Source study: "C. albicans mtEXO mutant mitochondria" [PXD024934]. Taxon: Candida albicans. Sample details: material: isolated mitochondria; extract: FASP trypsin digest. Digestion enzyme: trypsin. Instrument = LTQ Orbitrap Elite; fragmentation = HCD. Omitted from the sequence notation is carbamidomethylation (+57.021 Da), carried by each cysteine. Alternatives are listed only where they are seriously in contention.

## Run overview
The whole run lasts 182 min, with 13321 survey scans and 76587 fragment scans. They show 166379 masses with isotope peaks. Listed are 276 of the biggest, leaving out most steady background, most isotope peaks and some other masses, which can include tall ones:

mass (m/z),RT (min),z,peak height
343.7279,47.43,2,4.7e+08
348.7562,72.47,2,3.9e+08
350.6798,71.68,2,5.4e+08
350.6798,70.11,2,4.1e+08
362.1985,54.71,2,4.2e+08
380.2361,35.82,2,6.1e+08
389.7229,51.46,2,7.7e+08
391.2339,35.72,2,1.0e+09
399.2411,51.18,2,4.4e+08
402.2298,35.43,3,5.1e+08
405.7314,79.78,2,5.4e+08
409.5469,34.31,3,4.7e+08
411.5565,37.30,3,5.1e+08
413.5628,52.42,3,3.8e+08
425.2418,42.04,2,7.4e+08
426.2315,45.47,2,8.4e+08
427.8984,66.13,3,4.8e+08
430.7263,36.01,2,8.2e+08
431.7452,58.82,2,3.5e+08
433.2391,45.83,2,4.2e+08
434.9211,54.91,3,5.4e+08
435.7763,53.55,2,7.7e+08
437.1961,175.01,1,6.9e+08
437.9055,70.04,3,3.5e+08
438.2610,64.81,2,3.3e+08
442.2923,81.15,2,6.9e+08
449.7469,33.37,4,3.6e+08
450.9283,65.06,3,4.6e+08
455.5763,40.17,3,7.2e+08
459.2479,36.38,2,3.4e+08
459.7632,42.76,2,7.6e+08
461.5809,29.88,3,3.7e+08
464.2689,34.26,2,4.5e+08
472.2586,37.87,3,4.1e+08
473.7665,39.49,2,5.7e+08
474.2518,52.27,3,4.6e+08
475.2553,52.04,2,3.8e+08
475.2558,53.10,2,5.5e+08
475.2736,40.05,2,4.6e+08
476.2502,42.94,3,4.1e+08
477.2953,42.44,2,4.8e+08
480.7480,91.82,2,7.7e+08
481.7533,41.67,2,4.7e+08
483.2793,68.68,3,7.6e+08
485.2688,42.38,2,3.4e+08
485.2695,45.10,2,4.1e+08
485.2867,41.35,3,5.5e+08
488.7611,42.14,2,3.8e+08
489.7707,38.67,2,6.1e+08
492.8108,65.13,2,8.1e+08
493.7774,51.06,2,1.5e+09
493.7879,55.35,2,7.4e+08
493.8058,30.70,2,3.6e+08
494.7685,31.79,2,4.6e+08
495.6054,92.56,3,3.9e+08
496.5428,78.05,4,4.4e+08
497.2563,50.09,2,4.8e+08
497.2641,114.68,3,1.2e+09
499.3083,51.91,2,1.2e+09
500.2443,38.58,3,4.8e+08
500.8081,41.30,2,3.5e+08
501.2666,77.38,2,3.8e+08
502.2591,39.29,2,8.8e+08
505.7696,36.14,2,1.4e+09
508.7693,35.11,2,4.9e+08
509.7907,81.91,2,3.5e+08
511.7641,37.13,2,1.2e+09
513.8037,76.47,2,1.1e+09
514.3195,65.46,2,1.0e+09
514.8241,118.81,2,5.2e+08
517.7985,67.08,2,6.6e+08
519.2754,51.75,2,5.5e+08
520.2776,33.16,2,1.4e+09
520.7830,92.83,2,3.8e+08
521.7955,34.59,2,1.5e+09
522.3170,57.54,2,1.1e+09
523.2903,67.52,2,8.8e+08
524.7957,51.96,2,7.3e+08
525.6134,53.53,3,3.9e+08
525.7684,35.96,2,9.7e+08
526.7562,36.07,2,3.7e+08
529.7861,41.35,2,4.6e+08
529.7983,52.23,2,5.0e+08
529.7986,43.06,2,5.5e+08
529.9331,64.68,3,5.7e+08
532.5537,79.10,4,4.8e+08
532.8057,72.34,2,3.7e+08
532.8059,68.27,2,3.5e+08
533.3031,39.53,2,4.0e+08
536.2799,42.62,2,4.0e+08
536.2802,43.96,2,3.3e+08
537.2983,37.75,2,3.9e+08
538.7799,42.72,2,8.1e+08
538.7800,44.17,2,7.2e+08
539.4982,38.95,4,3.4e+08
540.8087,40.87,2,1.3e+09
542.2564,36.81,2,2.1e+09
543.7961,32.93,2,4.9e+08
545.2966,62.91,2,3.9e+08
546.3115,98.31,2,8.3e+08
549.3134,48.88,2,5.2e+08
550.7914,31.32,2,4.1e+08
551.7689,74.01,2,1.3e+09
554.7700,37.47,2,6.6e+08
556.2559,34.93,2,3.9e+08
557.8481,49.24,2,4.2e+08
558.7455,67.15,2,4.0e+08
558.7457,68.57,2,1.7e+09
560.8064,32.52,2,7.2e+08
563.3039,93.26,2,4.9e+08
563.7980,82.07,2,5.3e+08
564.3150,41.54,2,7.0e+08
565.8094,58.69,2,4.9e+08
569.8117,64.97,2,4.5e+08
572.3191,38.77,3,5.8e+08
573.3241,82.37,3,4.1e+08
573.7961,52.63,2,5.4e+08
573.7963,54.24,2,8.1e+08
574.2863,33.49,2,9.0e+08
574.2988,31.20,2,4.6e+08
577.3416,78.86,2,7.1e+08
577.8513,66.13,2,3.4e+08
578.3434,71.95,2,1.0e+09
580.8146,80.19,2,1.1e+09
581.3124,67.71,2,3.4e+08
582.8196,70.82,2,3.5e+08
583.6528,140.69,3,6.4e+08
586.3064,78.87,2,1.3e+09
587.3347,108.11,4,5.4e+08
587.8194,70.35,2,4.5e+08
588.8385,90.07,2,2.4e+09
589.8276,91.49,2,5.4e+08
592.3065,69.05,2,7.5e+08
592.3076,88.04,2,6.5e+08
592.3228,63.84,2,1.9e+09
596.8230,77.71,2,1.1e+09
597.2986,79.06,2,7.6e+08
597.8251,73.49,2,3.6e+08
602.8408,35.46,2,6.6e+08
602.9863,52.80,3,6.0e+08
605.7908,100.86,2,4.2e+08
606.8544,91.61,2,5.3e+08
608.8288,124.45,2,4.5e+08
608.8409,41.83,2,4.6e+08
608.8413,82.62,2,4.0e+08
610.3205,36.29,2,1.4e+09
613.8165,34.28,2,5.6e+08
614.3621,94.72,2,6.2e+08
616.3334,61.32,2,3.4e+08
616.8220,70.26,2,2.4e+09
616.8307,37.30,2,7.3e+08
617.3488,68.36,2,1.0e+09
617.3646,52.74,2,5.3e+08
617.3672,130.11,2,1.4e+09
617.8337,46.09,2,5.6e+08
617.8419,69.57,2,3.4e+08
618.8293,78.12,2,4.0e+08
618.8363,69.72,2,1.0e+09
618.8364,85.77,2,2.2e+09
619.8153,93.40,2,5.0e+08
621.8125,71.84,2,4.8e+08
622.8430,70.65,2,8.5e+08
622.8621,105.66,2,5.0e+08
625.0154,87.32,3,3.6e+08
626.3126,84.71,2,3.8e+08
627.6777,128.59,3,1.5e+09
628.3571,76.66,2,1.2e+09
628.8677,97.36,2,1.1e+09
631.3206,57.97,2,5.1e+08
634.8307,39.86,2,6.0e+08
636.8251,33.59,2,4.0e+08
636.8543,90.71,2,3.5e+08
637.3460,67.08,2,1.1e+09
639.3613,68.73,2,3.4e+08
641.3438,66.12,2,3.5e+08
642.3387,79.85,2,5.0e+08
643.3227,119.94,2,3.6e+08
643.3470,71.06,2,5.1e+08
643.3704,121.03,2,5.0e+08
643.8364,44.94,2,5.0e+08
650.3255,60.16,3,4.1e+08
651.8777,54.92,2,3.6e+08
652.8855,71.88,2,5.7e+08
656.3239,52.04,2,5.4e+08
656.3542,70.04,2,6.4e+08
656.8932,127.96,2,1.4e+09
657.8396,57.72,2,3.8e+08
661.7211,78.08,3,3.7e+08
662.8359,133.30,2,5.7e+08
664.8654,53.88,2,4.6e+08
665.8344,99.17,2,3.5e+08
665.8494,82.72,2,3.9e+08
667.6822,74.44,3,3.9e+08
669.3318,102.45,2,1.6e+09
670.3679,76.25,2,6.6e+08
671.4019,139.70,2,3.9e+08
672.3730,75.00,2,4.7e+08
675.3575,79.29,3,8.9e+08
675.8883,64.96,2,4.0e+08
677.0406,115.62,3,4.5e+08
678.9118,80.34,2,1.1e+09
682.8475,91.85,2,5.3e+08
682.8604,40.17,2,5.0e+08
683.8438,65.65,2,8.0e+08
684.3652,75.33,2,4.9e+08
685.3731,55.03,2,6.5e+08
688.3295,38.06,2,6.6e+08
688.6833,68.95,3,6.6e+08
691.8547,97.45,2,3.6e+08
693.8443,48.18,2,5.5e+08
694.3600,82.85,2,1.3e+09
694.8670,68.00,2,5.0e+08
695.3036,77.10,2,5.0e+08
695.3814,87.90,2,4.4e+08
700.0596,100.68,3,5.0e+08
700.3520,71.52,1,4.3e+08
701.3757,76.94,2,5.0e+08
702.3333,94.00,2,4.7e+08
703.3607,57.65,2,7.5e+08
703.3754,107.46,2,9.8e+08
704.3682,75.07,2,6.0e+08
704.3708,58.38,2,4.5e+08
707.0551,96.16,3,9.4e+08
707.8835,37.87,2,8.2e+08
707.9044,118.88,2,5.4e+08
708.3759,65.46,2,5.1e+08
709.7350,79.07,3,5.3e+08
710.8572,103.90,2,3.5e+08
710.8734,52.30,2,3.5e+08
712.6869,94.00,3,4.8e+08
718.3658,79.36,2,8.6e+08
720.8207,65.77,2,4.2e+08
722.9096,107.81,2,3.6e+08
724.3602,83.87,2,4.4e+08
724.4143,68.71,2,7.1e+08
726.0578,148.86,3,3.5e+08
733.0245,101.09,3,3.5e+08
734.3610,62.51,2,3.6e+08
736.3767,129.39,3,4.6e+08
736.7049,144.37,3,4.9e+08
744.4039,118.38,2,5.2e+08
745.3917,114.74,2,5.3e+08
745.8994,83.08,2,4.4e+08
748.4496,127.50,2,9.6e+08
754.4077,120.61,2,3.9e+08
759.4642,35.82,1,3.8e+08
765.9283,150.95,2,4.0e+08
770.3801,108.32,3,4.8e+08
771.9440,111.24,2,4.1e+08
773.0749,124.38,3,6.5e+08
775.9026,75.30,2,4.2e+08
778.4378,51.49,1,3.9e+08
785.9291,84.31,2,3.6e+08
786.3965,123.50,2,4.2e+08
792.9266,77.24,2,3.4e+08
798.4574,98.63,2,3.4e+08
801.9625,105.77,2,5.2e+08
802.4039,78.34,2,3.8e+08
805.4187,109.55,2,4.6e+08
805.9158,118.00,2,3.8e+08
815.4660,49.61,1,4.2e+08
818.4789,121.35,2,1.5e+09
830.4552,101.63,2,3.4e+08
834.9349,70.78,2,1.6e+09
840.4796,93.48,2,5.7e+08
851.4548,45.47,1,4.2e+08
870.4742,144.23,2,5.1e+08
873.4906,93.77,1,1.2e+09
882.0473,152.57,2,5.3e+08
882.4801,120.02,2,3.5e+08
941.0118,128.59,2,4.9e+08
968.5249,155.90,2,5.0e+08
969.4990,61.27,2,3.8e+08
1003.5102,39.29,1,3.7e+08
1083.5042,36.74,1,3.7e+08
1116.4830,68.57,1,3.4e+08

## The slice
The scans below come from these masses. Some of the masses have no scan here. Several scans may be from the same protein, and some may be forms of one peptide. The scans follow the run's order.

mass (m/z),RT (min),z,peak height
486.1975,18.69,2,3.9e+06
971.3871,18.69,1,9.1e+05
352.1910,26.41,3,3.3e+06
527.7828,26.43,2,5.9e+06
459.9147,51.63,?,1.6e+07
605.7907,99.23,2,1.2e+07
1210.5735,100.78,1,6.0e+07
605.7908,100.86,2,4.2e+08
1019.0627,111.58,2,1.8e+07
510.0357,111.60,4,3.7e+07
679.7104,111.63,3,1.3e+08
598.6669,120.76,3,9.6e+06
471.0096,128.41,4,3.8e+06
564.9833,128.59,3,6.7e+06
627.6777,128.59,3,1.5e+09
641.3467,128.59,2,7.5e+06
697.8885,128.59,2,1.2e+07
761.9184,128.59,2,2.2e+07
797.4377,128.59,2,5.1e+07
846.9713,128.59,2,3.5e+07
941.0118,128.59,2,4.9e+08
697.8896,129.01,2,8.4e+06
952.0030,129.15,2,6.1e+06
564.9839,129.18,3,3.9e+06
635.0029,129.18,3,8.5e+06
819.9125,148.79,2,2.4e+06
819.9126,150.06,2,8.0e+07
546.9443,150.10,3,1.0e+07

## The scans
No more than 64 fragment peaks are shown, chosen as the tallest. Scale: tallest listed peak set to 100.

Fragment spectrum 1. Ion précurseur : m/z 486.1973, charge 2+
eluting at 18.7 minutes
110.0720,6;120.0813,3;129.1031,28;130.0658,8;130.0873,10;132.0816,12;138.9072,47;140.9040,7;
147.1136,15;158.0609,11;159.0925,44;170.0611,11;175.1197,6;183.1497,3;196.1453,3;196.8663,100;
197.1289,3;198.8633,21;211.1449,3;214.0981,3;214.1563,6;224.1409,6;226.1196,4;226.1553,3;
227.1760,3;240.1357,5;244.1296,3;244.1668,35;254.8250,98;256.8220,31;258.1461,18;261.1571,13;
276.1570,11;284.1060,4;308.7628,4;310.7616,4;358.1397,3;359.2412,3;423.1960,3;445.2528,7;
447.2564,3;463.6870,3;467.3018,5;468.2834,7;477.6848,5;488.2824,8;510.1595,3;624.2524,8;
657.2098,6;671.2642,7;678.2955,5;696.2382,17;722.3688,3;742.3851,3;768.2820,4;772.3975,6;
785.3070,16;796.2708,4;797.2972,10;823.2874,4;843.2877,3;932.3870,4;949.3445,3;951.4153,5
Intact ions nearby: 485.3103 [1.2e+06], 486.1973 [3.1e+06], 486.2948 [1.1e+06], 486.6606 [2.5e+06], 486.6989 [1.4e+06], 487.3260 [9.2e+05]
Annotated peaks:
147.11 → y1 +K
276.16 → y2 +E
671.26 → y6
785.31 → y7 +N
696.24 → b6
129.10 → y1-H2O
130.09 → y1-NH3
258.15 → y2-H2O
768.28 → y7-NH3
284.11 → b2-NH3
477.68 → p-NH3++
159.09 → imm W
Top hit: WNNGSDEK + a sodium ion in place of a proton (+21.982 Da) (site open) - 90%
From: ATP synthase subunit alpha (ATP1, A0A1D8PDC4)

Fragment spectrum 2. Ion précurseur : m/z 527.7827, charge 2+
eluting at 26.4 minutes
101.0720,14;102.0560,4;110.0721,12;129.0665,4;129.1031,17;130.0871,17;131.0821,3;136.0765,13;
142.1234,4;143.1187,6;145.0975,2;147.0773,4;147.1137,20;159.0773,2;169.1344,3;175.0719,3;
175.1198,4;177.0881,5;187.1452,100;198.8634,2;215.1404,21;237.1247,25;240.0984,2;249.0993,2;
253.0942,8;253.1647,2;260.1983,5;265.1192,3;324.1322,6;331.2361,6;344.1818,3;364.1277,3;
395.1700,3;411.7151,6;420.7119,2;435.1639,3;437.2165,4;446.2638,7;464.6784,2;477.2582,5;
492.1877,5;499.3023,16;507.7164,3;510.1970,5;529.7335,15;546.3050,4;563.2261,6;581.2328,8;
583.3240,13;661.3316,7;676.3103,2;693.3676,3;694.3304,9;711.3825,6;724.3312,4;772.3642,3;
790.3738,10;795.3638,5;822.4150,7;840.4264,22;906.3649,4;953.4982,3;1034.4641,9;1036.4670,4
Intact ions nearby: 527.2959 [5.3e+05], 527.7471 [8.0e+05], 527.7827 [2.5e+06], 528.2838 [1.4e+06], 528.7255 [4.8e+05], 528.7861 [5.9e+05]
Annotated peaks:
147.11 → y1 +K
260.20 → y2 +L
331.24 → y3 +A
446.26 → y4 +D
583.32 → y5 +H
711.38 → y6 +Q
840.43 → y7 +E
420.71 → y7++
477.26 → y8++ +L
215.14 → b2 +TL
344.18 → b3 +E
724.33 → b6 +QHD
795.36 → b7 +A
129.10 → y1-H2O
130.09 → y1-NH3
693.37 → y6-H2O
822.42 → y7-H2O
411.72 → y7-H2O++
187.15 → a2
253.09 → internal HD
324.13 → internal HDA
395.17 → internal EQH
437.22 → internal HDAL
510.20 → internal EQHD
101.07 → imm Q
102.06 → imm E
110.07 → imm H
Top hit: TLEQHDALK - 99%
From: ATP synthase subunit alpha (ATP1, A0A1D8PDC4)

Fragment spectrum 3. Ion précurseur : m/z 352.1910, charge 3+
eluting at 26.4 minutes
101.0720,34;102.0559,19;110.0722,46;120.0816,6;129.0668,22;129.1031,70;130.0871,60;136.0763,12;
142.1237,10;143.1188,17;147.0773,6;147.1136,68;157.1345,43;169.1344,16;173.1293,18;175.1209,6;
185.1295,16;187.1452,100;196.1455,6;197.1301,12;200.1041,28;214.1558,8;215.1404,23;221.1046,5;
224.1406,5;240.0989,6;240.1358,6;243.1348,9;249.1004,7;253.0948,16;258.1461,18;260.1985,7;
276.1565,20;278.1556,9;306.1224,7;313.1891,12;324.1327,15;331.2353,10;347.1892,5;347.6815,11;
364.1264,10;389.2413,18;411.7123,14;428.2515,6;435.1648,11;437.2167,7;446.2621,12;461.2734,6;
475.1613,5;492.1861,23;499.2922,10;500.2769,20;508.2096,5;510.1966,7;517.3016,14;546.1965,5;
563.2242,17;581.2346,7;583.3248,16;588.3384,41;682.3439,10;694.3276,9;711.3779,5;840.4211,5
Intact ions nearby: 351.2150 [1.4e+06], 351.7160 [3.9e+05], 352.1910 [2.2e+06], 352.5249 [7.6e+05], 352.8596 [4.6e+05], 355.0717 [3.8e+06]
Same neutral mass as scan 2, at another charge and at about the same time. The peaks in common include that scan's b2, y1, y2, y3, y4, y5, y6 and y7.
Annotated peaks:
147.11 → y1 +K
260.20 → y2 +L
331.24 → y3 +A
446.26 → y4 +D
583.32 → y5 +H
711.38 → y6 +Q
840.42 → y7 +E
215.14 → b2 +TL
129.10 → y1-H2O
130.09 → y1-NH3
428.25 → y4-H2O
347.19 → y6-H2O++
347.68 → y6-NH3++
411.71 → y7-H2O++
197.13 → b2-H2O
187.15 → a2
324.13 → internal HDA
437.22 → internal HDAL
510.20 → internal EQHD
101.07 → imm Q
102.06 → imm E
110.07 → imm H
Top hit: TLEQHDALK - 99%
From: ATP synthase subunit alpha (ATP1, A0A1D8PDC4)

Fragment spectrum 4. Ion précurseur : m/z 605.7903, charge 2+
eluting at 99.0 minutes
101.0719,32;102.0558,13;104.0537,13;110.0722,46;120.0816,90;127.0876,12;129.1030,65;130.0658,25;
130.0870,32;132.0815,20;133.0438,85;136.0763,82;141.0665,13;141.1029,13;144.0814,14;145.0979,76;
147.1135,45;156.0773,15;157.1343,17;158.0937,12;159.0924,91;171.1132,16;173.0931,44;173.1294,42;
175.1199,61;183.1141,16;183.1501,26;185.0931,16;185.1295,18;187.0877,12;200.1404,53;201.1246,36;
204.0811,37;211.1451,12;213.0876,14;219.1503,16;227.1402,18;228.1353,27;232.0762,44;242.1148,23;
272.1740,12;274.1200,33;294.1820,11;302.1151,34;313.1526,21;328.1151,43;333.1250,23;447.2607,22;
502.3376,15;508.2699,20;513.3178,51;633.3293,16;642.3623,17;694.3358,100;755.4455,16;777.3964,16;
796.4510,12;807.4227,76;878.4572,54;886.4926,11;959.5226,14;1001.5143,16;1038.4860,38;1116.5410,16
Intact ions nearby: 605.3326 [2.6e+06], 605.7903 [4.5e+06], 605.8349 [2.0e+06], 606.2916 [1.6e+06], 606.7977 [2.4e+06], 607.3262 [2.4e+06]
Annotated peaks:
175.12 → y1 +R
508.27 → y3 +WF
694.34 → y5 +GE
807.42 → y6 +I
878.46 → y7 +A
1038.49 → y8 +C
173.09 → b2 +TA
333.13 → b3 +C
158.09 → y1-NH3
145.10 → a2
102.06 → imm E
120.08 → imm F
133.04 → imm C(cam)
159.09 → imm W
Top hit: TACAIGEWFR - 99%
From: ATP synthase subunit alpha (ATP1, A0A1D8PDC4)

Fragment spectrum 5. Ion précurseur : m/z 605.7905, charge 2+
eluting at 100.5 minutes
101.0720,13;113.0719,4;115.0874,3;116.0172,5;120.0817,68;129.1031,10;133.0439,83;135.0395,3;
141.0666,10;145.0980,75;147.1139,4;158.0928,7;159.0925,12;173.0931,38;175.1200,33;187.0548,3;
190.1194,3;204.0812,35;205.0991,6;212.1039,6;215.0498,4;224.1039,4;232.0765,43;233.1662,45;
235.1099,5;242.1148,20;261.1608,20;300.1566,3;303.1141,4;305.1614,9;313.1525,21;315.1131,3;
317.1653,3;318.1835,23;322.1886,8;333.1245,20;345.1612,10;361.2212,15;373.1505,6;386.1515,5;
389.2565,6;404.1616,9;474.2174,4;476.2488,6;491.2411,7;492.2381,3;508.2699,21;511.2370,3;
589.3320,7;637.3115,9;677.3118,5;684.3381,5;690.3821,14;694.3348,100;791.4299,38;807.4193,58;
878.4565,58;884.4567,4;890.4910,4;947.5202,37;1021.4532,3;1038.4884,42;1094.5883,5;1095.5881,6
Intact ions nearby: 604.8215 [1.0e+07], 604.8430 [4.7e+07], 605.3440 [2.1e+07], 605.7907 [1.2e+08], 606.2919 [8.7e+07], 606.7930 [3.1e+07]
Same precursor as scan 4, but 2 min later. Recurring here: scan 4's b2, b3, y1, y3, y5, y6, y7 and y8.
Annotated peaks:
175.12 → y1 +R
322.19 → y2 +F
508.27 → y3 +W
637.31 → y4 +E
694.33 → y5 +G
807.42 → y6 +I
878.46 → y7 +A
1038.49 → y8 +C
173.09 → b2 +TA
333.12 → b3 +C
404.16 → b4 +A
158.09 → y1-NH3
305.16 → y2-NH3
491.24 → y3-NH3
677.31 → y5-NH3
1021.45 → y8-NH3
511.24 → y8-NH3++
315.11 → b3-H2O
386.15 → b4-H2O
145.10 → a2
204.08 → internal AC-CO
232.08 → internal AC
300.16 → internal IGE
303.11 → internal ACA
345.16 → internal CAI
373.15 → internal GEW
120.08 → imm F
133.04 → imm C(cam)
159.09 → imm W
Top hit: TACAIGEWFR - 99%
From: ATP synthase subunit alpha (ATP1, A0A1D8PDC4)

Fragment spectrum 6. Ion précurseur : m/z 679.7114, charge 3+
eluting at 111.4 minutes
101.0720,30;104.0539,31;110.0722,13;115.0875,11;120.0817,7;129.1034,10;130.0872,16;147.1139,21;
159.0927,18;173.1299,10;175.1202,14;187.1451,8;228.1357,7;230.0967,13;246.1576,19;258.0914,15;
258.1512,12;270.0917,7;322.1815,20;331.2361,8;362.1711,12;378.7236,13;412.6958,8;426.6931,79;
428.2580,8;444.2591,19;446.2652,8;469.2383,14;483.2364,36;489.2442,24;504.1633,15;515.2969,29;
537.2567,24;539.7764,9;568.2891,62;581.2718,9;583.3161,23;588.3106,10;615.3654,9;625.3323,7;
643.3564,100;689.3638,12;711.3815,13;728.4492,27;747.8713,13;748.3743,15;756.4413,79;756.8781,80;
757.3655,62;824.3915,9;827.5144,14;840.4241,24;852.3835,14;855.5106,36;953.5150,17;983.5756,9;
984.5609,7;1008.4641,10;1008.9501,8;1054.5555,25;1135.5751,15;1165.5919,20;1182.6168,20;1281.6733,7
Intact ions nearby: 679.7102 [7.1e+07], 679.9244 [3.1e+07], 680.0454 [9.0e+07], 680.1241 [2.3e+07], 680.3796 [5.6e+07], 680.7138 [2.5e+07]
Relative to scan 3, this peptide measures about 982.56 Da heavier. Shared peaks include that scan's y1, y3, y4, y6 and y7.
Annotated peaks:
147.11 → y1 +K
331.24 → y3 +AL
446.27 → y4 +D
711.38 → y6 +QH
840.42 → y7 +E
953.52 → y8 +L
1054.56 → y9 +T
1182.62 → y10 +Q
444.26 → b4
515.30 → b5 +A
258.15 → b5++
643.36 → b6 +Q
322.18 → b6++
756.44 → b7 +L
378.72 → b7++
855.51 → b8 +V
428.26 → b8++
983.58 → b9 +Q
129.10 → y1-H2O
130.09 → y1-NH3
1165.59 → y10-NH3
728.45 → a7
827.51 → a8
228.14 → internal VQ
101.07 → imm Q
110.07 → imm H
Top hit: RSTVAQLVQTLEQHDALK - 99%
From: ATP synthase subunit alpha (ATP1, A0A1D8PDC4)
Likely also present: RGEGHWEILGIMPCMDPPRDDTAATVNEAR [z=5] - y1 175.12, y2 246.16, y4 489.24, b5 537.26, y5 588.31, y6 689.36, b7 852.38, b10 1135.58

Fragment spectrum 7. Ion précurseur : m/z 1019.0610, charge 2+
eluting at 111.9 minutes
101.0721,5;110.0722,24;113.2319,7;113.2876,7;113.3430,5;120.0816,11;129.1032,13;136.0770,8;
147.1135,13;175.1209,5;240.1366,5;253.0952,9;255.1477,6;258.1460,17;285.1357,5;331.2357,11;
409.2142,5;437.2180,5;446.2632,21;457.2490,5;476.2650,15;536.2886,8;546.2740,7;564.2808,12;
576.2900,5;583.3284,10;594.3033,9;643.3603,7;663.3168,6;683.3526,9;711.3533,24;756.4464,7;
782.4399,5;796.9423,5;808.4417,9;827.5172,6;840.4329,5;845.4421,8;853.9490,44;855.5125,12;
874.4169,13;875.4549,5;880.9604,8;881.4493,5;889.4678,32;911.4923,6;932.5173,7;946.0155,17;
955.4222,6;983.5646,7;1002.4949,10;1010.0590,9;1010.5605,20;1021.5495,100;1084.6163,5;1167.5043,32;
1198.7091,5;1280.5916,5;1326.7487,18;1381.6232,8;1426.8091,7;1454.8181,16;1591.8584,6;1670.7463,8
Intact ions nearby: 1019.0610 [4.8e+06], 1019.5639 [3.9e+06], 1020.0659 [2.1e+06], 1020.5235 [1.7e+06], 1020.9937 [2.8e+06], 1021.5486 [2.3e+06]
The same neutral mass as scan 6, in a different charge state and at about the same time. Shared peaks include scan 6's b6, b7, b8, b9, y1, y3, y4 and y7.
Annotated peaks:
147.11 → y1 +K
331.24 → y3 +AL
446.26 → y4 +D
583.33 → y5 +H
840.43 → y7 +EQ
643.36 → b6
756.45 → b7 +L
855.51 → b8 +V
983.56 → b9 +Q
1084.62 → b10 +T
1326.75 → b12 +LE
1454.82 → b13 +Q
1591.86 → b14 +H
853.95 → b15++ +D
889.47 → b16++ +A
946.02 → b17++ +L
129.10 → y1-H2O
932.52 → y17-NH3++
845.44 → b15-NH3++
880.96 → b16-NH3++
827.52 → a8
1426.81 → a13
1010.06 → p-H2O++
1010.56 → p-NH3++
437.22 → internal HDAL
101.07 → imm Q
110.07 → imm H
Top hit: RSTVAQLVQTLEQHDALK - 99%
From: ATP synthase subunit alpha (ATP1, A0A1D8PDC4)

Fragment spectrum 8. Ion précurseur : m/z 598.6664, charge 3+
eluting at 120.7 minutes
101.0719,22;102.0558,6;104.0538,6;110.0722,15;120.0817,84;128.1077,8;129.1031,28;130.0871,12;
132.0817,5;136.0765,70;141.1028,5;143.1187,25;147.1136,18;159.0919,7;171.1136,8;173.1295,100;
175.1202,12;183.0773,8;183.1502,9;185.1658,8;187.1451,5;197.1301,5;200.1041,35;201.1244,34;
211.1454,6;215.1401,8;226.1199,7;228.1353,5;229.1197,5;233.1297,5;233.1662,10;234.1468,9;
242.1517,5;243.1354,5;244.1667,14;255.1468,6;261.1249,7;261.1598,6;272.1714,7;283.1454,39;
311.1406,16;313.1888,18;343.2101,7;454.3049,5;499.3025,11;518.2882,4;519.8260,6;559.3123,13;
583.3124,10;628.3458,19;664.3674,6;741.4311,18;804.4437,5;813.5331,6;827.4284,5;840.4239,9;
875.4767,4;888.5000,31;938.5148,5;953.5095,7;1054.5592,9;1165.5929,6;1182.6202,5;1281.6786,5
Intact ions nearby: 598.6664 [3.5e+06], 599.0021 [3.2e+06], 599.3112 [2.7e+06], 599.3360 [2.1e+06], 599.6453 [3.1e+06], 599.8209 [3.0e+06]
Against scan 6, the neutral mass is about 243.14 Da lighter. Shared peaks include that scan's y1, y7, y8, y9 and y10. Shifted by that mass: scan 6's b4 to 201.12 (b2 here).
Annotated peaks:
147.11 → y1 +K
840.42 → y7
953.51 → y8 +L
1054.56 → y9 +T
1182.62 → y10 +Q
1281.68 → y11 +V
201.12 → b2 +TV
129.10 → y1-H2O
130.09 → y1-NH3
1165.59 → y10-NH3
173.13 → a2
244.17 → a3
313.19 → internal AQL
101.07 → imm Q
102.06 → imm E
110.07 → imm H
Top hit: TVAQLVQTLEQHDALK - 99%
From: ATP synthase subunit alpha (ATP1, A0A1D8PDC4)

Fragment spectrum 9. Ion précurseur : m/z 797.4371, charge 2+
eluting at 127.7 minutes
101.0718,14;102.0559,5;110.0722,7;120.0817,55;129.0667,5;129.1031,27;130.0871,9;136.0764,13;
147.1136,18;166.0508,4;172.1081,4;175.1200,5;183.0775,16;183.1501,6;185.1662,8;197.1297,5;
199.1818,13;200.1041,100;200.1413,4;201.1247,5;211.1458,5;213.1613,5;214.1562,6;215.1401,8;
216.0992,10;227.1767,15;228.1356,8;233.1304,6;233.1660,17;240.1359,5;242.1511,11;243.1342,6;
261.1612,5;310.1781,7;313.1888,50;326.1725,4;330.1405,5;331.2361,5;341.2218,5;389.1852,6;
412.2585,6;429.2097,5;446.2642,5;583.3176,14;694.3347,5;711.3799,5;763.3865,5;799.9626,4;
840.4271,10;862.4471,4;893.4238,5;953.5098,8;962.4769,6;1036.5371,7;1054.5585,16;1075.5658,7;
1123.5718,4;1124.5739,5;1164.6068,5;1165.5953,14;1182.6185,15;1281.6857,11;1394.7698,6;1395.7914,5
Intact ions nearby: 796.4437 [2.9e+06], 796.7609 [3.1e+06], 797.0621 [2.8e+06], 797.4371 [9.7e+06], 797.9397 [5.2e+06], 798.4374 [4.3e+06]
Compared with scan 8, this peptide measures about 200.12 Da lighter. Shared peaks include that scan's y1, y7, y8, y9, y10 and y11.
Annotated peaks:
147.11 → y1 +K
331.24 → y3 +AL
446.26 → y4 +D
583.32 → y5 +H
711.38 → y6 +Q
840.43 → y7 +E
953.51 → y8 +L
1054.56 → y9 +T
1182.62 → y10 +Q
1281.69 → y11 +V
1394.77 → y12 +L
200.10 → b2 +AQ
313.19 → b3 +L
412.26 → b4 +V
129.10 → y1-H2O
130.09 → y1-NH3
1164.61 → y10-H2O
1165.60 → y10-NH3
183.08 → b2-NH3
172.11 → a2
185.17 → internal LV-CO
197.13 → internal TL-H2O
200.14 → internal VQ-CO
213.16 → internal LV
214.16 → internal QL-CO
215.14 → internal TL
228.14 → internal VQ
242.15 → internal QL
243.13 → internal LE
341.22 → internal QLV
101.07 → imm Q
102.06 → imm E
110.07 → imm H
Top hit: AQLVQTLEQHDALK - 99%
From: ATP synthase subunit alpha (ATP1, A0A1D8PDC4)

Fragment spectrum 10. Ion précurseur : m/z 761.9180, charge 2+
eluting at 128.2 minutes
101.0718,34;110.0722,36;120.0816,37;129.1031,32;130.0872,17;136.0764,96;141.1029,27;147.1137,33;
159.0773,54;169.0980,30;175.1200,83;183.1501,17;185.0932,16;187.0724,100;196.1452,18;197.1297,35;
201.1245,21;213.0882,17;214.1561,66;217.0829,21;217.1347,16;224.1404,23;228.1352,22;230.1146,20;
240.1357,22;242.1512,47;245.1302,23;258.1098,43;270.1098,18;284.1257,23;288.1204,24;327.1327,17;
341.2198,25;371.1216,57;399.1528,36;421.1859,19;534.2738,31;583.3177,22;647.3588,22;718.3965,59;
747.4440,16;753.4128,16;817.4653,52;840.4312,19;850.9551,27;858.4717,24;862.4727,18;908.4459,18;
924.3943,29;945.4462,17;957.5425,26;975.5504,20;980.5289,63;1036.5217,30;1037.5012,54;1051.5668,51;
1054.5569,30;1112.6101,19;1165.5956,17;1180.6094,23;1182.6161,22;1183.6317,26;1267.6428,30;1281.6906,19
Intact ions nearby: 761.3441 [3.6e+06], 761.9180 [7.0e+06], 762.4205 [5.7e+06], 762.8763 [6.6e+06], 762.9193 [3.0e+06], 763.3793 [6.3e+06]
Compared with scan 9, this peptide measures about 71.04 Da lighter. The two peak together, so the shorter may have broken off the longer in the ion source. Shared peaks include that scan's y1, y5, y7, y9, y10 and y11. Shifted by that mass: scan 9's b3 to 242.15 (b2 here), b4 to 341.22 (b3 here).
Annotated peaks:
147.11 → y1 +K
583.32 → y5
840.43 → y7 +EQ
1054.56 → y9 +TL
1182.62 → y10 +Q
1281.69 → y11 +V
242.15 → b2 +QL
341.22 → b3 +V
129.10 → y1-H2O
130.09 → y1-NH3
1165.60 → y10-NH3
224.14 → b2-H2O
101.07 → a1
214.16 → a2
110.07 → imm H
Top hit: QLVQTLEQHDALK - 99%
From: ATP synthase subunit alpha (ATP1, A0A1D8PDC4)

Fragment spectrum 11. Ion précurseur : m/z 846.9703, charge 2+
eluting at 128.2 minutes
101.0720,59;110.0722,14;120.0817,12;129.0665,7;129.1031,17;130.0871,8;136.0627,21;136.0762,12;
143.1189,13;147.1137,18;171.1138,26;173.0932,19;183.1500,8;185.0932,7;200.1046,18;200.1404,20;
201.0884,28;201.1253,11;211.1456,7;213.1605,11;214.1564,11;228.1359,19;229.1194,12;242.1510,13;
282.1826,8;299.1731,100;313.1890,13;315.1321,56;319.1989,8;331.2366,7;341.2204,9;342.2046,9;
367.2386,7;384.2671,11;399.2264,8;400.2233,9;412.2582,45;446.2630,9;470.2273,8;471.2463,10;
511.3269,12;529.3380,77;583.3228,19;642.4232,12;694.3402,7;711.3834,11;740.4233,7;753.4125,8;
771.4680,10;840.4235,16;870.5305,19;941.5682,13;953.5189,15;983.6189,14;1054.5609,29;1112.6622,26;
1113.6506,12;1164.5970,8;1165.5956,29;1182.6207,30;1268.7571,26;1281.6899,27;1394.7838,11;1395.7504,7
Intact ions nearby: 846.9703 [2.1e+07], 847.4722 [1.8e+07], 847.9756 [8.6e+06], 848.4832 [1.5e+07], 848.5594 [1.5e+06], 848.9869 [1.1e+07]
Relative to scan 9, this peptide measures about 99.07 Da heavier. The two peak together, so the shorter may have broken off the longer in the ion source. The peaks in common include scan 9's y5, y6, y7, y8, y9, y10, y11 and y12. Moved by the same mass: scan 9's b2 to 299.17 (b3 here), b3 to 412.26 (b4 here), b4 to 511.33 (b5 here).
Annotated peaks:
147.11 → y1 +K
331.24 → y3 +AL
446.26 → y4 +D
583.32 → y5 +H
711.38 → y6 +Q
840.42 → y7 +E
953.52 → y8 +L
1054.56 → y9 +T
1182.62 → y10 +Q
1281.69 → y11 +V
1394.78 → y12 +L
171.11 → b2 +VA
299.17 → b3 +Q
412.26 → b4 +L
511.33 → b5 +V
129.10 → y1-H2O
130.09 → y1-NH3
1164.60 → y10-H2O
1165.60 → y10-NH3
753.41 → y13-NH3++
143.12 → a2
200.10 → internal AQ
200.14 → internal VQ-CO
213.16 → internal LV
214.16 → internal QL-CO
228.14 → internal VQ
242.15 → internal QL
313.19 → internal AQL
341.22 → internal QLV
101.07 → imm Q
110.07 → imm H
Top hit: VAQLVQTLEQHDALK - 99%
From: ATP synthase subunit alpha (ATP1, A0A1D8PDC4)

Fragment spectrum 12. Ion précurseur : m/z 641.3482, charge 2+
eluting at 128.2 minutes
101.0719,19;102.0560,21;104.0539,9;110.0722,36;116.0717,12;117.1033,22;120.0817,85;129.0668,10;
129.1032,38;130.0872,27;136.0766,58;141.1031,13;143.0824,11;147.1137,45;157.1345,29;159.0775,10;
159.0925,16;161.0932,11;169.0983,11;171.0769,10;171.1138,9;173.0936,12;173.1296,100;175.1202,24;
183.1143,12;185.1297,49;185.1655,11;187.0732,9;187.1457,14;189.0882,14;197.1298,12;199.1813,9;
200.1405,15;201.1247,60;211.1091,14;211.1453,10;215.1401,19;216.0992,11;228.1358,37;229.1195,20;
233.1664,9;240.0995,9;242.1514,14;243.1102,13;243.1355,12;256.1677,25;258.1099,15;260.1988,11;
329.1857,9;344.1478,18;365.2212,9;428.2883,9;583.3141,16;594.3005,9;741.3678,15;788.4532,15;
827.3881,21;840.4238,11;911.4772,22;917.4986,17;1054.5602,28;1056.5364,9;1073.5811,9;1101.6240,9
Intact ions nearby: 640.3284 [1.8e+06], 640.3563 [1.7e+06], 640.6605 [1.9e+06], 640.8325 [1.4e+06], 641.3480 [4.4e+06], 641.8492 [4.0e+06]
Against scan 3, this peptide measures about 227.13 Da heavier. Shared peaks include scan 3's y1, y2 and y7.
Annotated peaks:
147.11 → y1 +K
260.20 → y2 +L
840.42 → y7
1054.56 → y9 +TL
228.14 → b2 +VQ
329.19 → b3 +T
129.10 → y1-H2O
130.09 → y1-NH3
211.11 → b2-NH3
200.14 → a2
101.07 → imm Q
102.06 → imm E
110.07 → imm H
Top hit: VQTLEQHDALK - 99%
From: ATP synthase subunit alpha (ATP1, A0A1D8PDC4)

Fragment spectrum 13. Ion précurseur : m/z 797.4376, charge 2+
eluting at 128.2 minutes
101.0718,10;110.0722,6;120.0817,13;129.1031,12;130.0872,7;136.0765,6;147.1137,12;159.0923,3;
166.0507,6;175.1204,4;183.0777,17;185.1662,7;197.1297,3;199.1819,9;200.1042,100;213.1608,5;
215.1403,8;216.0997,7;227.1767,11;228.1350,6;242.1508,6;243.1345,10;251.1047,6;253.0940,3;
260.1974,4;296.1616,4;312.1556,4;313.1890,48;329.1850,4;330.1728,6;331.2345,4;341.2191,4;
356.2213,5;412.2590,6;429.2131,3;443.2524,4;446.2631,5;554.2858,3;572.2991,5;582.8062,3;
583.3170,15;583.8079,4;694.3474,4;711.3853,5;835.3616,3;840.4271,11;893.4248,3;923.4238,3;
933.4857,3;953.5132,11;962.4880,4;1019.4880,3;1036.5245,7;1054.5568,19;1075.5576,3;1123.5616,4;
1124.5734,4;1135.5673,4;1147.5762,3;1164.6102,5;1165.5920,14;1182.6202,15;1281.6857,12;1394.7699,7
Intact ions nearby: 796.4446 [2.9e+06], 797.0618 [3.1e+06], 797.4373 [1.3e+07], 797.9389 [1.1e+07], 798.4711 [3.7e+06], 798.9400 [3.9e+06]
Same precursor as scan 9. The peaks in common include scan 9's y5, y6, y7, y8, y9, y10, y11 and y12.
Annotated peaks:
147.11 → y1 +K
260.20 → y2 +L
331.23 → y3 +A
446.26 → y4 +D
583.32 → y5 +H
711.39 → y6 +Q
840.43 → y7 +E
953.51 → y8 +L
1054.56 → y9 +T
1182.62 → y10 +Q
1281.69 → y11 +V
1394.77 → y12 +L
200.10 → b2 +AQ
313.19 → b3 +L
412.26 → b4 +V
129.10 → y1-H2O
130.09 → y1-NH3
694.35 → y6-NH3
1164.61 → y10-H2O
1165.59 → y10-NH3
582.81 → y10-H2O++
183.08 → b2-NH3
296.16 → b3-NH3
185.17 → internal LV-CO
197.13 → internal TL-H2O
213.16 → internal LV
215.14 → internal TL
228.14 → internal VQ
242.15 → internal QL
243.13 → internal LE
253.09 → internal HD
329.19 → internal VQT
341.22 → internal QLV
101.07 → imm Q
110.07 → imm H
Top hit: AQLVQTLEQHDALK - 99%
From: ATP synthase subunit alpha (ATP1, A0A1D8PDC4)

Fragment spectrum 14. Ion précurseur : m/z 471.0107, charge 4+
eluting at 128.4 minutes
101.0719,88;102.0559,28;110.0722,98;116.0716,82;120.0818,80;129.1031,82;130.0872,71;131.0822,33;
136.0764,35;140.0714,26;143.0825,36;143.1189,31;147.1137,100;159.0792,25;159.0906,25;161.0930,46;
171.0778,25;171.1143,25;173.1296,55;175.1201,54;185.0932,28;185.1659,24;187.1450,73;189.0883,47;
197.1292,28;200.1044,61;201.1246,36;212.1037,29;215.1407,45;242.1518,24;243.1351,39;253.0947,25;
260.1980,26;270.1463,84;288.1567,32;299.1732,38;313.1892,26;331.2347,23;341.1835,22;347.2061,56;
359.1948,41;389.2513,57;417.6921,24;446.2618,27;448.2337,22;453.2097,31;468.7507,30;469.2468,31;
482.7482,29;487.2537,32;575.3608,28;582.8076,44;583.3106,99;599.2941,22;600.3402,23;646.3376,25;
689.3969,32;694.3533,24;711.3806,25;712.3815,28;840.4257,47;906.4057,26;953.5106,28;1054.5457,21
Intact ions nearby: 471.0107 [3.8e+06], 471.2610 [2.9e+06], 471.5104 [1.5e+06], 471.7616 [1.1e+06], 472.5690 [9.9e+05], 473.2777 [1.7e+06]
Relative to scan 8, this peptide measures about 87.04 Da heavier. Recurring here: that scan's y1, y7 and y8. Shifted by that mass: that scan's b2 to 288.16 (b3 here).
Annotated peaks:
147.11 → y1 +K
260.20 → y2 +L
331.23 → y3 +A
446.26 → y4 +D
711.38 → y6 +QH
840.43 → y7 +E
953.51 → y8 +L
189.09 → b2 +ST
288.16 → b3 +V
359.19 → b4 +A
487.25 → b5 +Q
600.34 → b6 +L
129.10 → y1-H2O
130.09 → y1-NH3
694.35 → y6-NH3
468.75 → y8-NH3++
582.81 → y10-H2O++
171.08 → b2-H2O
270.15 → b3-H2O
341.18 → b4-H2O
469.25 → b5-H2O
161.09 → a2
143.12 → internal VA-CO
171.11 → internal VA
173.13 → internal TV-CO
187.15 → internal TL-CO
197.13 → internal TL-H2O
200.10 → internal AQ
201.12 → internal TV
215.14 → internal TL
242.15 → internal QL
243.14 → internal LE
253.09 → internal HD
299.17 → internal VAQ
313.19 → internal AQL
101.07 → imm Q
102.06 → imm E
110.07 → imm H
Top hit: STVAQLVQTLEQHDALK - 99%
From: ATP synthase subunit alpha (ATP1, A0A1D8PDC4)

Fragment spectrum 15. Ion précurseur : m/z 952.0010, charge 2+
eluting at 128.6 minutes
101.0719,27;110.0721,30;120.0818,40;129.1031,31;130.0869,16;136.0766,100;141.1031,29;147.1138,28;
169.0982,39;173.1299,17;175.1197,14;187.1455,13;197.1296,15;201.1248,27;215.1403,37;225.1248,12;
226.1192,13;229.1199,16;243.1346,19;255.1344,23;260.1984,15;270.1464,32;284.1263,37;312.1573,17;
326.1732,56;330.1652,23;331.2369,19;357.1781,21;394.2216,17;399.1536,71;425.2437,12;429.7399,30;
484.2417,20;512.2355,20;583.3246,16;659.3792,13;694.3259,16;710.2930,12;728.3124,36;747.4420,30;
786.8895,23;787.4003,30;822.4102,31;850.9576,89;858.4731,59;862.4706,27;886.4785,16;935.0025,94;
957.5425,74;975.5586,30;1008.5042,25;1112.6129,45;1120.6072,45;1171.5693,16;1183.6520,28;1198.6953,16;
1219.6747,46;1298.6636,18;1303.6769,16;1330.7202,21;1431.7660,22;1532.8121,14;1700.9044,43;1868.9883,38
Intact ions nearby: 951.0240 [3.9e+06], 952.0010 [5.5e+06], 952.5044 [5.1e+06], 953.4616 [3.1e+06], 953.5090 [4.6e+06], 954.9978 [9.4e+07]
Annotated peaks:
147.11 → y1 +K
260.20 → y2 +L
331.24 → y3 +A
583.32 → y5 +HD
1303.68 → y11
786.89 → b14++
822.41 → b15++ +A
129.10 → y1-H2O
130.09 → y1-NH3
270.15 → b3-H2O
101.07 → imm Q
110.07 → imm H
Top hit: STVAQLVQTLEQHDALK + a sodium ion in place of a proton (+21.982 Da) (site open) - 30%
From: ATP synthase subunit alpha (ATP1, A0A1D8PDC4), if the peptide is right

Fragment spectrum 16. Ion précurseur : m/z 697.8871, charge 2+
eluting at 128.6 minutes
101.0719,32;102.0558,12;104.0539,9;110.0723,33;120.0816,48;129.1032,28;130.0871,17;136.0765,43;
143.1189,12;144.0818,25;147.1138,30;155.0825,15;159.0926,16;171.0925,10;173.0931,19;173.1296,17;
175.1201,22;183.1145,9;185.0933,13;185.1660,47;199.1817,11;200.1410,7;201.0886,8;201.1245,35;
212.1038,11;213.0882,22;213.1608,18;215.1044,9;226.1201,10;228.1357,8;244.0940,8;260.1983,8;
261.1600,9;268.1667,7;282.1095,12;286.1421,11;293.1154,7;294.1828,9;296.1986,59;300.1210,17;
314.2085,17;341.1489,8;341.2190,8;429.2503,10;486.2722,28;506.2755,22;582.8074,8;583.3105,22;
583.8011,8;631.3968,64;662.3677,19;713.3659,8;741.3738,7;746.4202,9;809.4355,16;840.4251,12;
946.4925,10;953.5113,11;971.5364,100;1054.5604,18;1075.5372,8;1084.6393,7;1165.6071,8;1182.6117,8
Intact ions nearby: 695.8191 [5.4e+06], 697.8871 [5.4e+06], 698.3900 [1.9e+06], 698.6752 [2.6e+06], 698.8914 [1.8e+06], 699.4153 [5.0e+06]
Relative to scan 12, this peptide measures about 113.08 Da heavier. The two peak together, so the shorter may have broken off the longer in the ion source. The peaks in common include scan 12's y1, y2, y7 and y9. Moved by the same mass: scan 12's b2 to 341.22 (b3 here).
Annotated peaks:
147.11 → y1 +K
260.20 → y2 +L
840.43 → y7
953.51 → y8 +L
1054.56 → y9 +T
1182.61 → y10 +Q
213.16 → b2 +LV
341.22 → b3 +Q
129.10 → y1-H2O
130.09 → y1-NH3
314.21 → y3-NH3
582.81 → y10-H2O++
185.17 → a2
101.07 → imm Q
102.06 → imm E
110.07 → imm H
Top hit: LVQTLEQHDALK - 99%
From: ATP synthase subunit alpha (ATP1, A0A1D8PDC4)

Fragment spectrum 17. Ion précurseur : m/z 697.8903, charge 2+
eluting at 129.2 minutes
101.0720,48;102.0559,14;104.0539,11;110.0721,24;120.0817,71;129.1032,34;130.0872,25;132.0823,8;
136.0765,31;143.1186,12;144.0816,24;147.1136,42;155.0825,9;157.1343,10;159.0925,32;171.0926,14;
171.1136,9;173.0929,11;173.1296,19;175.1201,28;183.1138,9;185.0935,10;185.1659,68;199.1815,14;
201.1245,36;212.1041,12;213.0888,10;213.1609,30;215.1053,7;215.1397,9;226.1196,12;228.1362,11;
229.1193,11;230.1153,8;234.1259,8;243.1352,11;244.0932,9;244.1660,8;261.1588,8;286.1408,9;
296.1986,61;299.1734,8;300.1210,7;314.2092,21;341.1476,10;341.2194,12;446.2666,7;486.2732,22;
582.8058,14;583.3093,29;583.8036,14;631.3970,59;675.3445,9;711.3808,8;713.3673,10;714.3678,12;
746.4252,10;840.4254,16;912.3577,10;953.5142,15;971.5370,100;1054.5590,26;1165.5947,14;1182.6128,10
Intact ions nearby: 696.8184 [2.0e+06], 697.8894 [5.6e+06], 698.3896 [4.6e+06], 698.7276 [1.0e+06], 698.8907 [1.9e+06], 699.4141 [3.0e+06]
The same precursor as scan 16. Shared peaks include that scan's b2, b3, y1, y7, y8, y9 and y10.
Annotated peaks:
147.11 → y1 +K
446.27 → y4 +DAL
711.38 → y6 +QH
840.43 → y7 +E
953.51 → y8 +L
1054.56 → y9 +T
1182.61 → y10 +Q
213.16 → b2 +LV
341.22 → b3 +Q
129.10 → y1-H2O
130.09 → y1-NH3
314.21 → y3-NH3
1165.59 → y10-NH3
582.81 → y10-H2O++
185.17 → a2
101.07 → imm Q
102.06 → imm E
110.07 → imm H
Top hit: LVQTLEQHDALK - 99%
From: ATP synthase subunit alpha (ATP1, A0A1D8PDC4)

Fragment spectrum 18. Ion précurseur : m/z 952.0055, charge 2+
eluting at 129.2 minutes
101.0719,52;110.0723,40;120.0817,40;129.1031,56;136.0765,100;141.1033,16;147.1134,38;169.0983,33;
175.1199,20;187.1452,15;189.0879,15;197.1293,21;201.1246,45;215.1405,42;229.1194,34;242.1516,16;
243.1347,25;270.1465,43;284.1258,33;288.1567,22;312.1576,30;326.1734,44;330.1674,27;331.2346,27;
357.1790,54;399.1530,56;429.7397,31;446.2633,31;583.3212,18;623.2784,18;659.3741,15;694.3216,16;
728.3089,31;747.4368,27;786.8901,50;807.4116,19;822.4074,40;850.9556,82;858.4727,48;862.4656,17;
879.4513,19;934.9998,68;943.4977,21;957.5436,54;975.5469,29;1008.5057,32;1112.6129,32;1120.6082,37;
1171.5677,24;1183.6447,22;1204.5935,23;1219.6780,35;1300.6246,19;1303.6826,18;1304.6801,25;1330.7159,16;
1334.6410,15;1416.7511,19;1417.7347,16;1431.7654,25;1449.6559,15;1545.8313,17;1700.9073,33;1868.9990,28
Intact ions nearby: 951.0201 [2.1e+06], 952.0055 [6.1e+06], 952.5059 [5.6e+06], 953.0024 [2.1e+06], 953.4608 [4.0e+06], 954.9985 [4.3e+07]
Against scan 14, this peptide measures about 21.98 Da heavier. The peaks in common include that scan's b2, b3, y1, y3 and y4.
Annotated peaks:
147.11 → y1 +K
331.23 → y3 +AL
446.26 → y4 +D
583.32 → y5 +H
1204.59 → y10
1416.75 → y12 +LV
189.09 → b2 +ST
288.16 → b3 +V
786.89 → b14++
822.41 → b15++ +A
129.10 → y1-H2O
270.15 → b3-H2O
943.50 → p-NH3++
101.07 → imm Q
110.07 → imm H
Top hit: STVAQLVQTLEQHDALK with a sodium ion in place of a proton (+21.982 Da) (unlocalised) - 90%
From: ATP synthase subunit alpha (ATP1, A0A1D8PDC4)

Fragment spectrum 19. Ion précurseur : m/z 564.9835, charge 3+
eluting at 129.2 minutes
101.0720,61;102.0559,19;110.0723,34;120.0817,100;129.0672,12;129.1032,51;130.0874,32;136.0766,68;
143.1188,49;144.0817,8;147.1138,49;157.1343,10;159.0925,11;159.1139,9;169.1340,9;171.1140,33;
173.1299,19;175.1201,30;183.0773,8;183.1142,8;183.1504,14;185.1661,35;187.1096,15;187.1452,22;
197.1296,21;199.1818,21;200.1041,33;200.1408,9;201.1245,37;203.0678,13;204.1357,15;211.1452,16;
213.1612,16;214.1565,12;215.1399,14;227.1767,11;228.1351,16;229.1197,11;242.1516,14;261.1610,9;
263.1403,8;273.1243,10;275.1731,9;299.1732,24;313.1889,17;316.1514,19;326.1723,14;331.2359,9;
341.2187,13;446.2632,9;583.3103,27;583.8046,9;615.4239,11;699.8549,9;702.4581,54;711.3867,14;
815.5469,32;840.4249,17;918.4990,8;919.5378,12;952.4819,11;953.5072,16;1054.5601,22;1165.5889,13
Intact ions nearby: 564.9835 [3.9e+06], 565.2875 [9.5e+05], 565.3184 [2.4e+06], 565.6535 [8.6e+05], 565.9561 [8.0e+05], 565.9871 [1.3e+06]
Same neutral mass as scan 11, at another charge. The peaks in common include that scan's b3, y1, y3, y4, y6, y7, y8 and y9.
Annotated peaks:
147.11 → y1 +K
331.24 → y3 +AL
446.26 → y4 +D
711.39 → y6 +QH
840.42 → y7 +E
953.51 → y8 +L
1054.56 → y9 +T
171.11 → b2 +VA
299.17 → b3 +Q
129.10 → y1-H2O
130.09 → y1-NH3
1165.59 → y10-NH3
143.12 → a2
313.19 → internal AQL
341.22 → internal QLV
101.07 → imm Q
102.06 → imm E
110.07 → imm H
Top hit: VAQLVQTLEQHDALK - 99%
From: ATP synthase subunit alpha (ATP1, A0A1D8PDC4)

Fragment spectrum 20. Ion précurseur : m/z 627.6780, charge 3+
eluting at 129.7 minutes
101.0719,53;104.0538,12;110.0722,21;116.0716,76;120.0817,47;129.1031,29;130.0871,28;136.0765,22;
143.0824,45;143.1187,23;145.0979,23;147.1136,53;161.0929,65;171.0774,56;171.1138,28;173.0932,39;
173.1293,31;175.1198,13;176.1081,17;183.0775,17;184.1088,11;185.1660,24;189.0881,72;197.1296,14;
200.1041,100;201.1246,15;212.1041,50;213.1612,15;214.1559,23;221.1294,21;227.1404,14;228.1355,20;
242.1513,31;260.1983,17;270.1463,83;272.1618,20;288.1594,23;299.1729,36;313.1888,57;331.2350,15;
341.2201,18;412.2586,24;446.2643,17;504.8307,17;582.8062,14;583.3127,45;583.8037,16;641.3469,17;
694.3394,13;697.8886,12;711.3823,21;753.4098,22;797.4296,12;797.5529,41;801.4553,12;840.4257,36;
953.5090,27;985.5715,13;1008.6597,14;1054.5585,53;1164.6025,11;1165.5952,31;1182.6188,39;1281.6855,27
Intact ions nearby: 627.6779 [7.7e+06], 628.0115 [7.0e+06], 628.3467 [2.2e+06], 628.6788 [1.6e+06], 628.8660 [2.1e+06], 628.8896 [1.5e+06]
Same neutral mass as scan 14, at another charge. Recurring here: scan 14's b3, y1, y2, y3, y4, y6, y7 and y8.
Annotated peaks:
147.11 → y1 +K
260.20 → y2 +L
331.24 → y3 +A
446.26 → y4 +D
711.38 → y6 +QH
840.43 → y7 +E
953.51 → y8 +L
1054.56 → y9 +T
1182.62 → y10 +Q
1281.69 → y11 +V
641.35 → y11++
697.89 → y12++ +L
189.09 → b2 +ST
288.16 → b3 +V
129.10 → y1-H2O
130.09 → y1-NH3
1164.60 → y10-H2O
1165.60 → y10-NH3
582.81 → y10-H2O++
753.41 → y13-NH3++
171.08 → b2-H2O
270.15 → b3-H2O
161.09 → a2
143.12 → internal VA-CO
171.11 → internal VA
173.13 → internal TV-CO
185.17 → internal LV-CO
200.10 → internal AQ
201.12 → internal TV
213.16 → internal LV
214.16 → internal QL-CO
228.14 → internal VQ
242.15 → internal QL
272.16 → internal TVA
299.17 → internal VAQ
313.19 → internal AQL
341.22 → internal QLV
412.26 → internal VAQL
101.07 → imm Q
110.07 → imm H
Top hit: STVAQLVQTLEQHDALK - 99%
From: ATP synthase subunit alpha (ATP1, A0A1D8PDC4)

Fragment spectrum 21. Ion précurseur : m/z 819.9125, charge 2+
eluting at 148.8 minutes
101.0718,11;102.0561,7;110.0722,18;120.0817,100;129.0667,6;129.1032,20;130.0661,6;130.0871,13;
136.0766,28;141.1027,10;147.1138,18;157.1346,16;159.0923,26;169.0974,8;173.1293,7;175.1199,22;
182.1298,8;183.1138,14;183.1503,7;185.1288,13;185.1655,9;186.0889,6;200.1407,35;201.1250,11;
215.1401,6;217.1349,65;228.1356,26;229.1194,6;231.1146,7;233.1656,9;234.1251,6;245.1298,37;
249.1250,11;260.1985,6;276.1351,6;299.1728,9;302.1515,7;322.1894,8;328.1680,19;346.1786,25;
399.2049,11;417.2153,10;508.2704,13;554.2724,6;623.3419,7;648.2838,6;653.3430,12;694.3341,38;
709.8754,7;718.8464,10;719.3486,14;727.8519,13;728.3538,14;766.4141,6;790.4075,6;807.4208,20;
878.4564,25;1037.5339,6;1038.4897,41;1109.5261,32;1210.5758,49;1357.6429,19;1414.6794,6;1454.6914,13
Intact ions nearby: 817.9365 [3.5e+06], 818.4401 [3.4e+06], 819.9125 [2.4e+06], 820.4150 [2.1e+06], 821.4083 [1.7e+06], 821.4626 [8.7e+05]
Compared with scan 5, this peptide measures about 428.24 Da heavier. The peaks in common include scan 5's y1, y2, y3, y5, y6, y7 and y8.
Annotated peaks:
175.12 → y1 +R
322.19 → y2 +F
508.27 → y3 +W
694.33 → y5 +GE
807.42 → y6 +I
878.46 → y7 +A
1038.49 → y8 +C
1109.53 → y9 +A
1210.58 → y10 +T
1357.64 → y11 +F
1454.69 → y12 +P
727.85 → y12++
185.13 → b2 +IA
718.85 → y12-H2O++
157.13 → a2
141.10 → internal AP-CO
169.10 → internal AP
217.13 → internal PF-CO
231.11 → internal FT-H2O
245.13 → internal PF
249.13 → internal FT
328.17 → internal PFT-H2O
346.18 → internal PFT
417.22 → internal APFT
648.28 → internal PFTACA
102.06 → imm E
120.08 → imm F
159.09 → imm W
719.35 → y12-H2O++ isotope
728.35 → y12++ isotope
Top hit: IAPFTACAIGEWFR - 99%
From: ATP synthase subunit alpha (ATP1, A0A1D8PDC4)

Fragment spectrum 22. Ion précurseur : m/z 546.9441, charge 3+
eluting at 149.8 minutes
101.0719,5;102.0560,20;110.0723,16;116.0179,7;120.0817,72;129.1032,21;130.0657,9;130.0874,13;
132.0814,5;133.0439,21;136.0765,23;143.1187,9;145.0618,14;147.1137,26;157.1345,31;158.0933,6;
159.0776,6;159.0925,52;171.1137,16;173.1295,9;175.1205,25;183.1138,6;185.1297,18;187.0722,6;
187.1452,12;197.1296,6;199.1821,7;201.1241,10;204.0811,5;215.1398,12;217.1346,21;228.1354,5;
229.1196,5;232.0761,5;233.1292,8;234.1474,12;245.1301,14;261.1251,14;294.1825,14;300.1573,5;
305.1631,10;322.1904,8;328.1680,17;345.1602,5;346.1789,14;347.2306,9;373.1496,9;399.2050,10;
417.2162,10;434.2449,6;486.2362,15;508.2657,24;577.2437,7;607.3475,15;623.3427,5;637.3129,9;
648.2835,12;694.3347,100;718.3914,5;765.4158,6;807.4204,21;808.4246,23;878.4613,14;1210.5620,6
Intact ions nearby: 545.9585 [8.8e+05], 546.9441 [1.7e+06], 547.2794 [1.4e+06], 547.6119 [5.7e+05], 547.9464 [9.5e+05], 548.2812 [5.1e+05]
The same neutral mass as scan 21, in a different charge state. Recurring here: that scan's b2, y1, y2, y3, y5, y6, y7 and y10.
Annotated peaks:
175.12 → y1 +R
322.19 → y2 +F
508.27 → y3 +W
637.31 → y4 +E
694.33 → y5 +G
807.42 → y6 +I
878.46 → y7 +A
1210.56 → y10 +TAC
185.13 → b2 +IA
158.09 → y1-NH3
305.16 → y2-NH3
157.13 → a2
143.12 → internal IG-CO
159.08 → internal GE-CO
171.11 → internal IG
187.07 → internal GE
204.08 → internal AC-CO
217.13 → internal PF-CO
232.08 → internal AC
245.13 → internal PF
300.16 → internal IGE
328.17 → internal PFT-H2O
345.16 → internal CAI
346.18 → internal PFT
417.22 → internal APFT
486.24 → internal IGEW
577.24 → internal PFTAC
648.28 → internal PFTACA
102.06 → imm E
120.08 → imm F
133.04 → imm C(cam)
159.09 → imm W
Top hit: IAPFTACAIGEWFR - 99%
From: ATP synthase subunit alpha (ATP1, A0A1D8PDC4)

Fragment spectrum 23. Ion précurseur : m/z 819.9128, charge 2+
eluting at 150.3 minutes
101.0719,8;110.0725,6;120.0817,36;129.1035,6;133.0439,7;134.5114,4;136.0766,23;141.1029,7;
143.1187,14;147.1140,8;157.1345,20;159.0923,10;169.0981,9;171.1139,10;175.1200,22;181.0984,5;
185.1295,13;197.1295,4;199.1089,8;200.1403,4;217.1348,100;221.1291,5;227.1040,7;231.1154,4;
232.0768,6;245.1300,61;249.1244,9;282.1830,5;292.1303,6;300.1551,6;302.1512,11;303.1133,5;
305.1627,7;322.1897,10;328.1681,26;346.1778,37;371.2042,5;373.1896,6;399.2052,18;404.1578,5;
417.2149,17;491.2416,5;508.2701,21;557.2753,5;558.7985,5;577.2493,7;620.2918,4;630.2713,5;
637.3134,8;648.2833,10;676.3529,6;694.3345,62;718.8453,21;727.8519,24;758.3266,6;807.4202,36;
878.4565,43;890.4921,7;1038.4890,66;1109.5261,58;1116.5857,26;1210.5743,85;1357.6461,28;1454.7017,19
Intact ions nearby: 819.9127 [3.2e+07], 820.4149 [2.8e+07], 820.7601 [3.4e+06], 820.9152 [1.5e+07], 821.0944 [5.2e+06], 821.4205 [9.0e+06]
The same neutral mass as scan 22, in a different charge state and at about the same time. Shared peaks include scan 22's y1, y2, y3, y4, y5, y6, y7 and y10.
Annotated peaks:
175.12 → y1 +R
322.19 → y2 +F
508.27 → y3 +W
637.31 → y4 +E
694.33 → y5 +G
807.42 → y6 +I
878.46 → y7 +A
1038.49 → y8 +C
1109.53 → y9 +A
1210.57 → y10 +T
1357.65 → y11 +F
1454.70 → y12 +P
727.85 → y12++
185.13 → b2 +IA
282.18 → b3 +P
305.16 → y2-NH3
491.24 → y3-NH3
620.29 → y4-NH3
718.85 → y12-H2O++
157.13 → a2
141.10 → internal AP-CO
143.12 → internal IG-CO
169.10 → internal AP
171.11 → internal IG
217.13 → internal PF-CO
221.13 → internal FT-CO
231.12 → internal FT-H2O
232.08 → internal AC
245.13 → internal PF
249.12 → internal FT
300.16 → internal IGE
303.11 → internal ACA
328.17 → internal PFT-H2O
346.18 → internal PFT
417.21 → internal APFT
577.25 → internal PFTAC
648.28 → internal PFTACA
120.08 → imm F
133.04 → imm C(cam)
159.09 → imm W
Top hit: IAPFTACAIGEWFR - 99%
From: ATP synthase subunit alpha (ATP1, A0A1D8PDC4)

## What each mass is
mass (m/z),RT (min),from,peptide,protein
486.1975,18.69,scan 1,"WNNGSDEK, carrying a sodium ion in place of a proton (+21.982 Da) at an undetermined site",ATP1
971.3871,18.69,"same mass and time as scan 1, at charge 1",WNNGSDEK with a sodium ion in place of a proton (+21.982 Da); the site is not settled,ATP1
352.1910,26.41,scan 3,TLEQHDALK,ATP1
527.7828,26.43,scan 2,TLEQHDALK,ATP1
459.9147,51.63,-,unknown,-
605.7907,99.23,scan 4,TACAIGEWFR,ATP1
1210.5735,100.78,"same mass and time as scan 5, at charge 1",TACAIGEWFR,ATP1
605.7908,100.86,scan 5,TACAIGEWFR,ATP1
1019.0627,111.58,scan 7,RSTVAQLVQTLEQHDALK,ATP1
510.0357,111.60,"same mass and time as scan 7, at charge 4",RSTVAQLVQTLEQHDALK,ATP1
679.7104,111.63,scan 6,RSTVAQLVQTLEQHDALK,ATP1
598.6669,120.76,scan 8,TVAQLVQTLEQHDALK,ATP1
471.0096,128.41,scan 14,STVAQLVQTLEQHDALK,ATP1
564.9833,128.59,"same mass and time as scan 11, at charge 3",VAQLVQTLEQHDALK,ATP1
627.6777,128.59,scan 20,STVAQLVQTLEQHDALK,ATP1
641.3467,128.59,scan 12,VQTLEQHDALK,ATP1
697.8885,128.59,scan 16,LVQTLEQHDALK,ATP1
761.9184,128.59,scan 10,QLVQTLEQHDALK,ATP1
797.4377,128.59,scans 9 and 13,AQLVQTLEQHDALK,ATP1
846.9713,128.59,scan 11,VAQLVQTLEQHDALK,ATP1
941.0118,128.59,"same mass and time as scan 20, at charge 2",STVAQLVQTLEQHDALK,ATP1
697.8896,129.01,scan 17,LVQTLEQHDALK,ATP1
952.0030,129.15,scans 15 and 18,STVAQLVQTLEQHDALK + a sodium ion in place of a proton (+21.982 Da) (site open),ATP1
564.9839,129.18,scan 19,VAQLVQTLEQHDALK,ATP1
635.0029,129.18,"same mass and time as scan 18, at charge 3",STVAQLVQTLEQHDALK with a sodium ion in place of a proton (+21.982 Da) (unlocalised),ATP1
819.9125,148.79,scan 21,IAPFTACAIGEWFR,ATP1
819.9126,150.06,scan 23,IAPFTACAIGEWFR,ATP1
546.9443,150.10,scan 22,IAPFTACAIGEWFR,ATP1

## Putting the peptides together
- Scans 1, 2, 3, 4, 5, 6, 7, 8, 9, 10, 11, 12, 13, 14, 16, 17, 18, 19, 20, 21, 22 and 23: 12 peptides of ATP synthase subunit alpha (ATP1, A0A1D8PDC4). These scans cover residues 227-234, 248-265 and 283-296 of its 546 residues. Scan 15 may belong here too.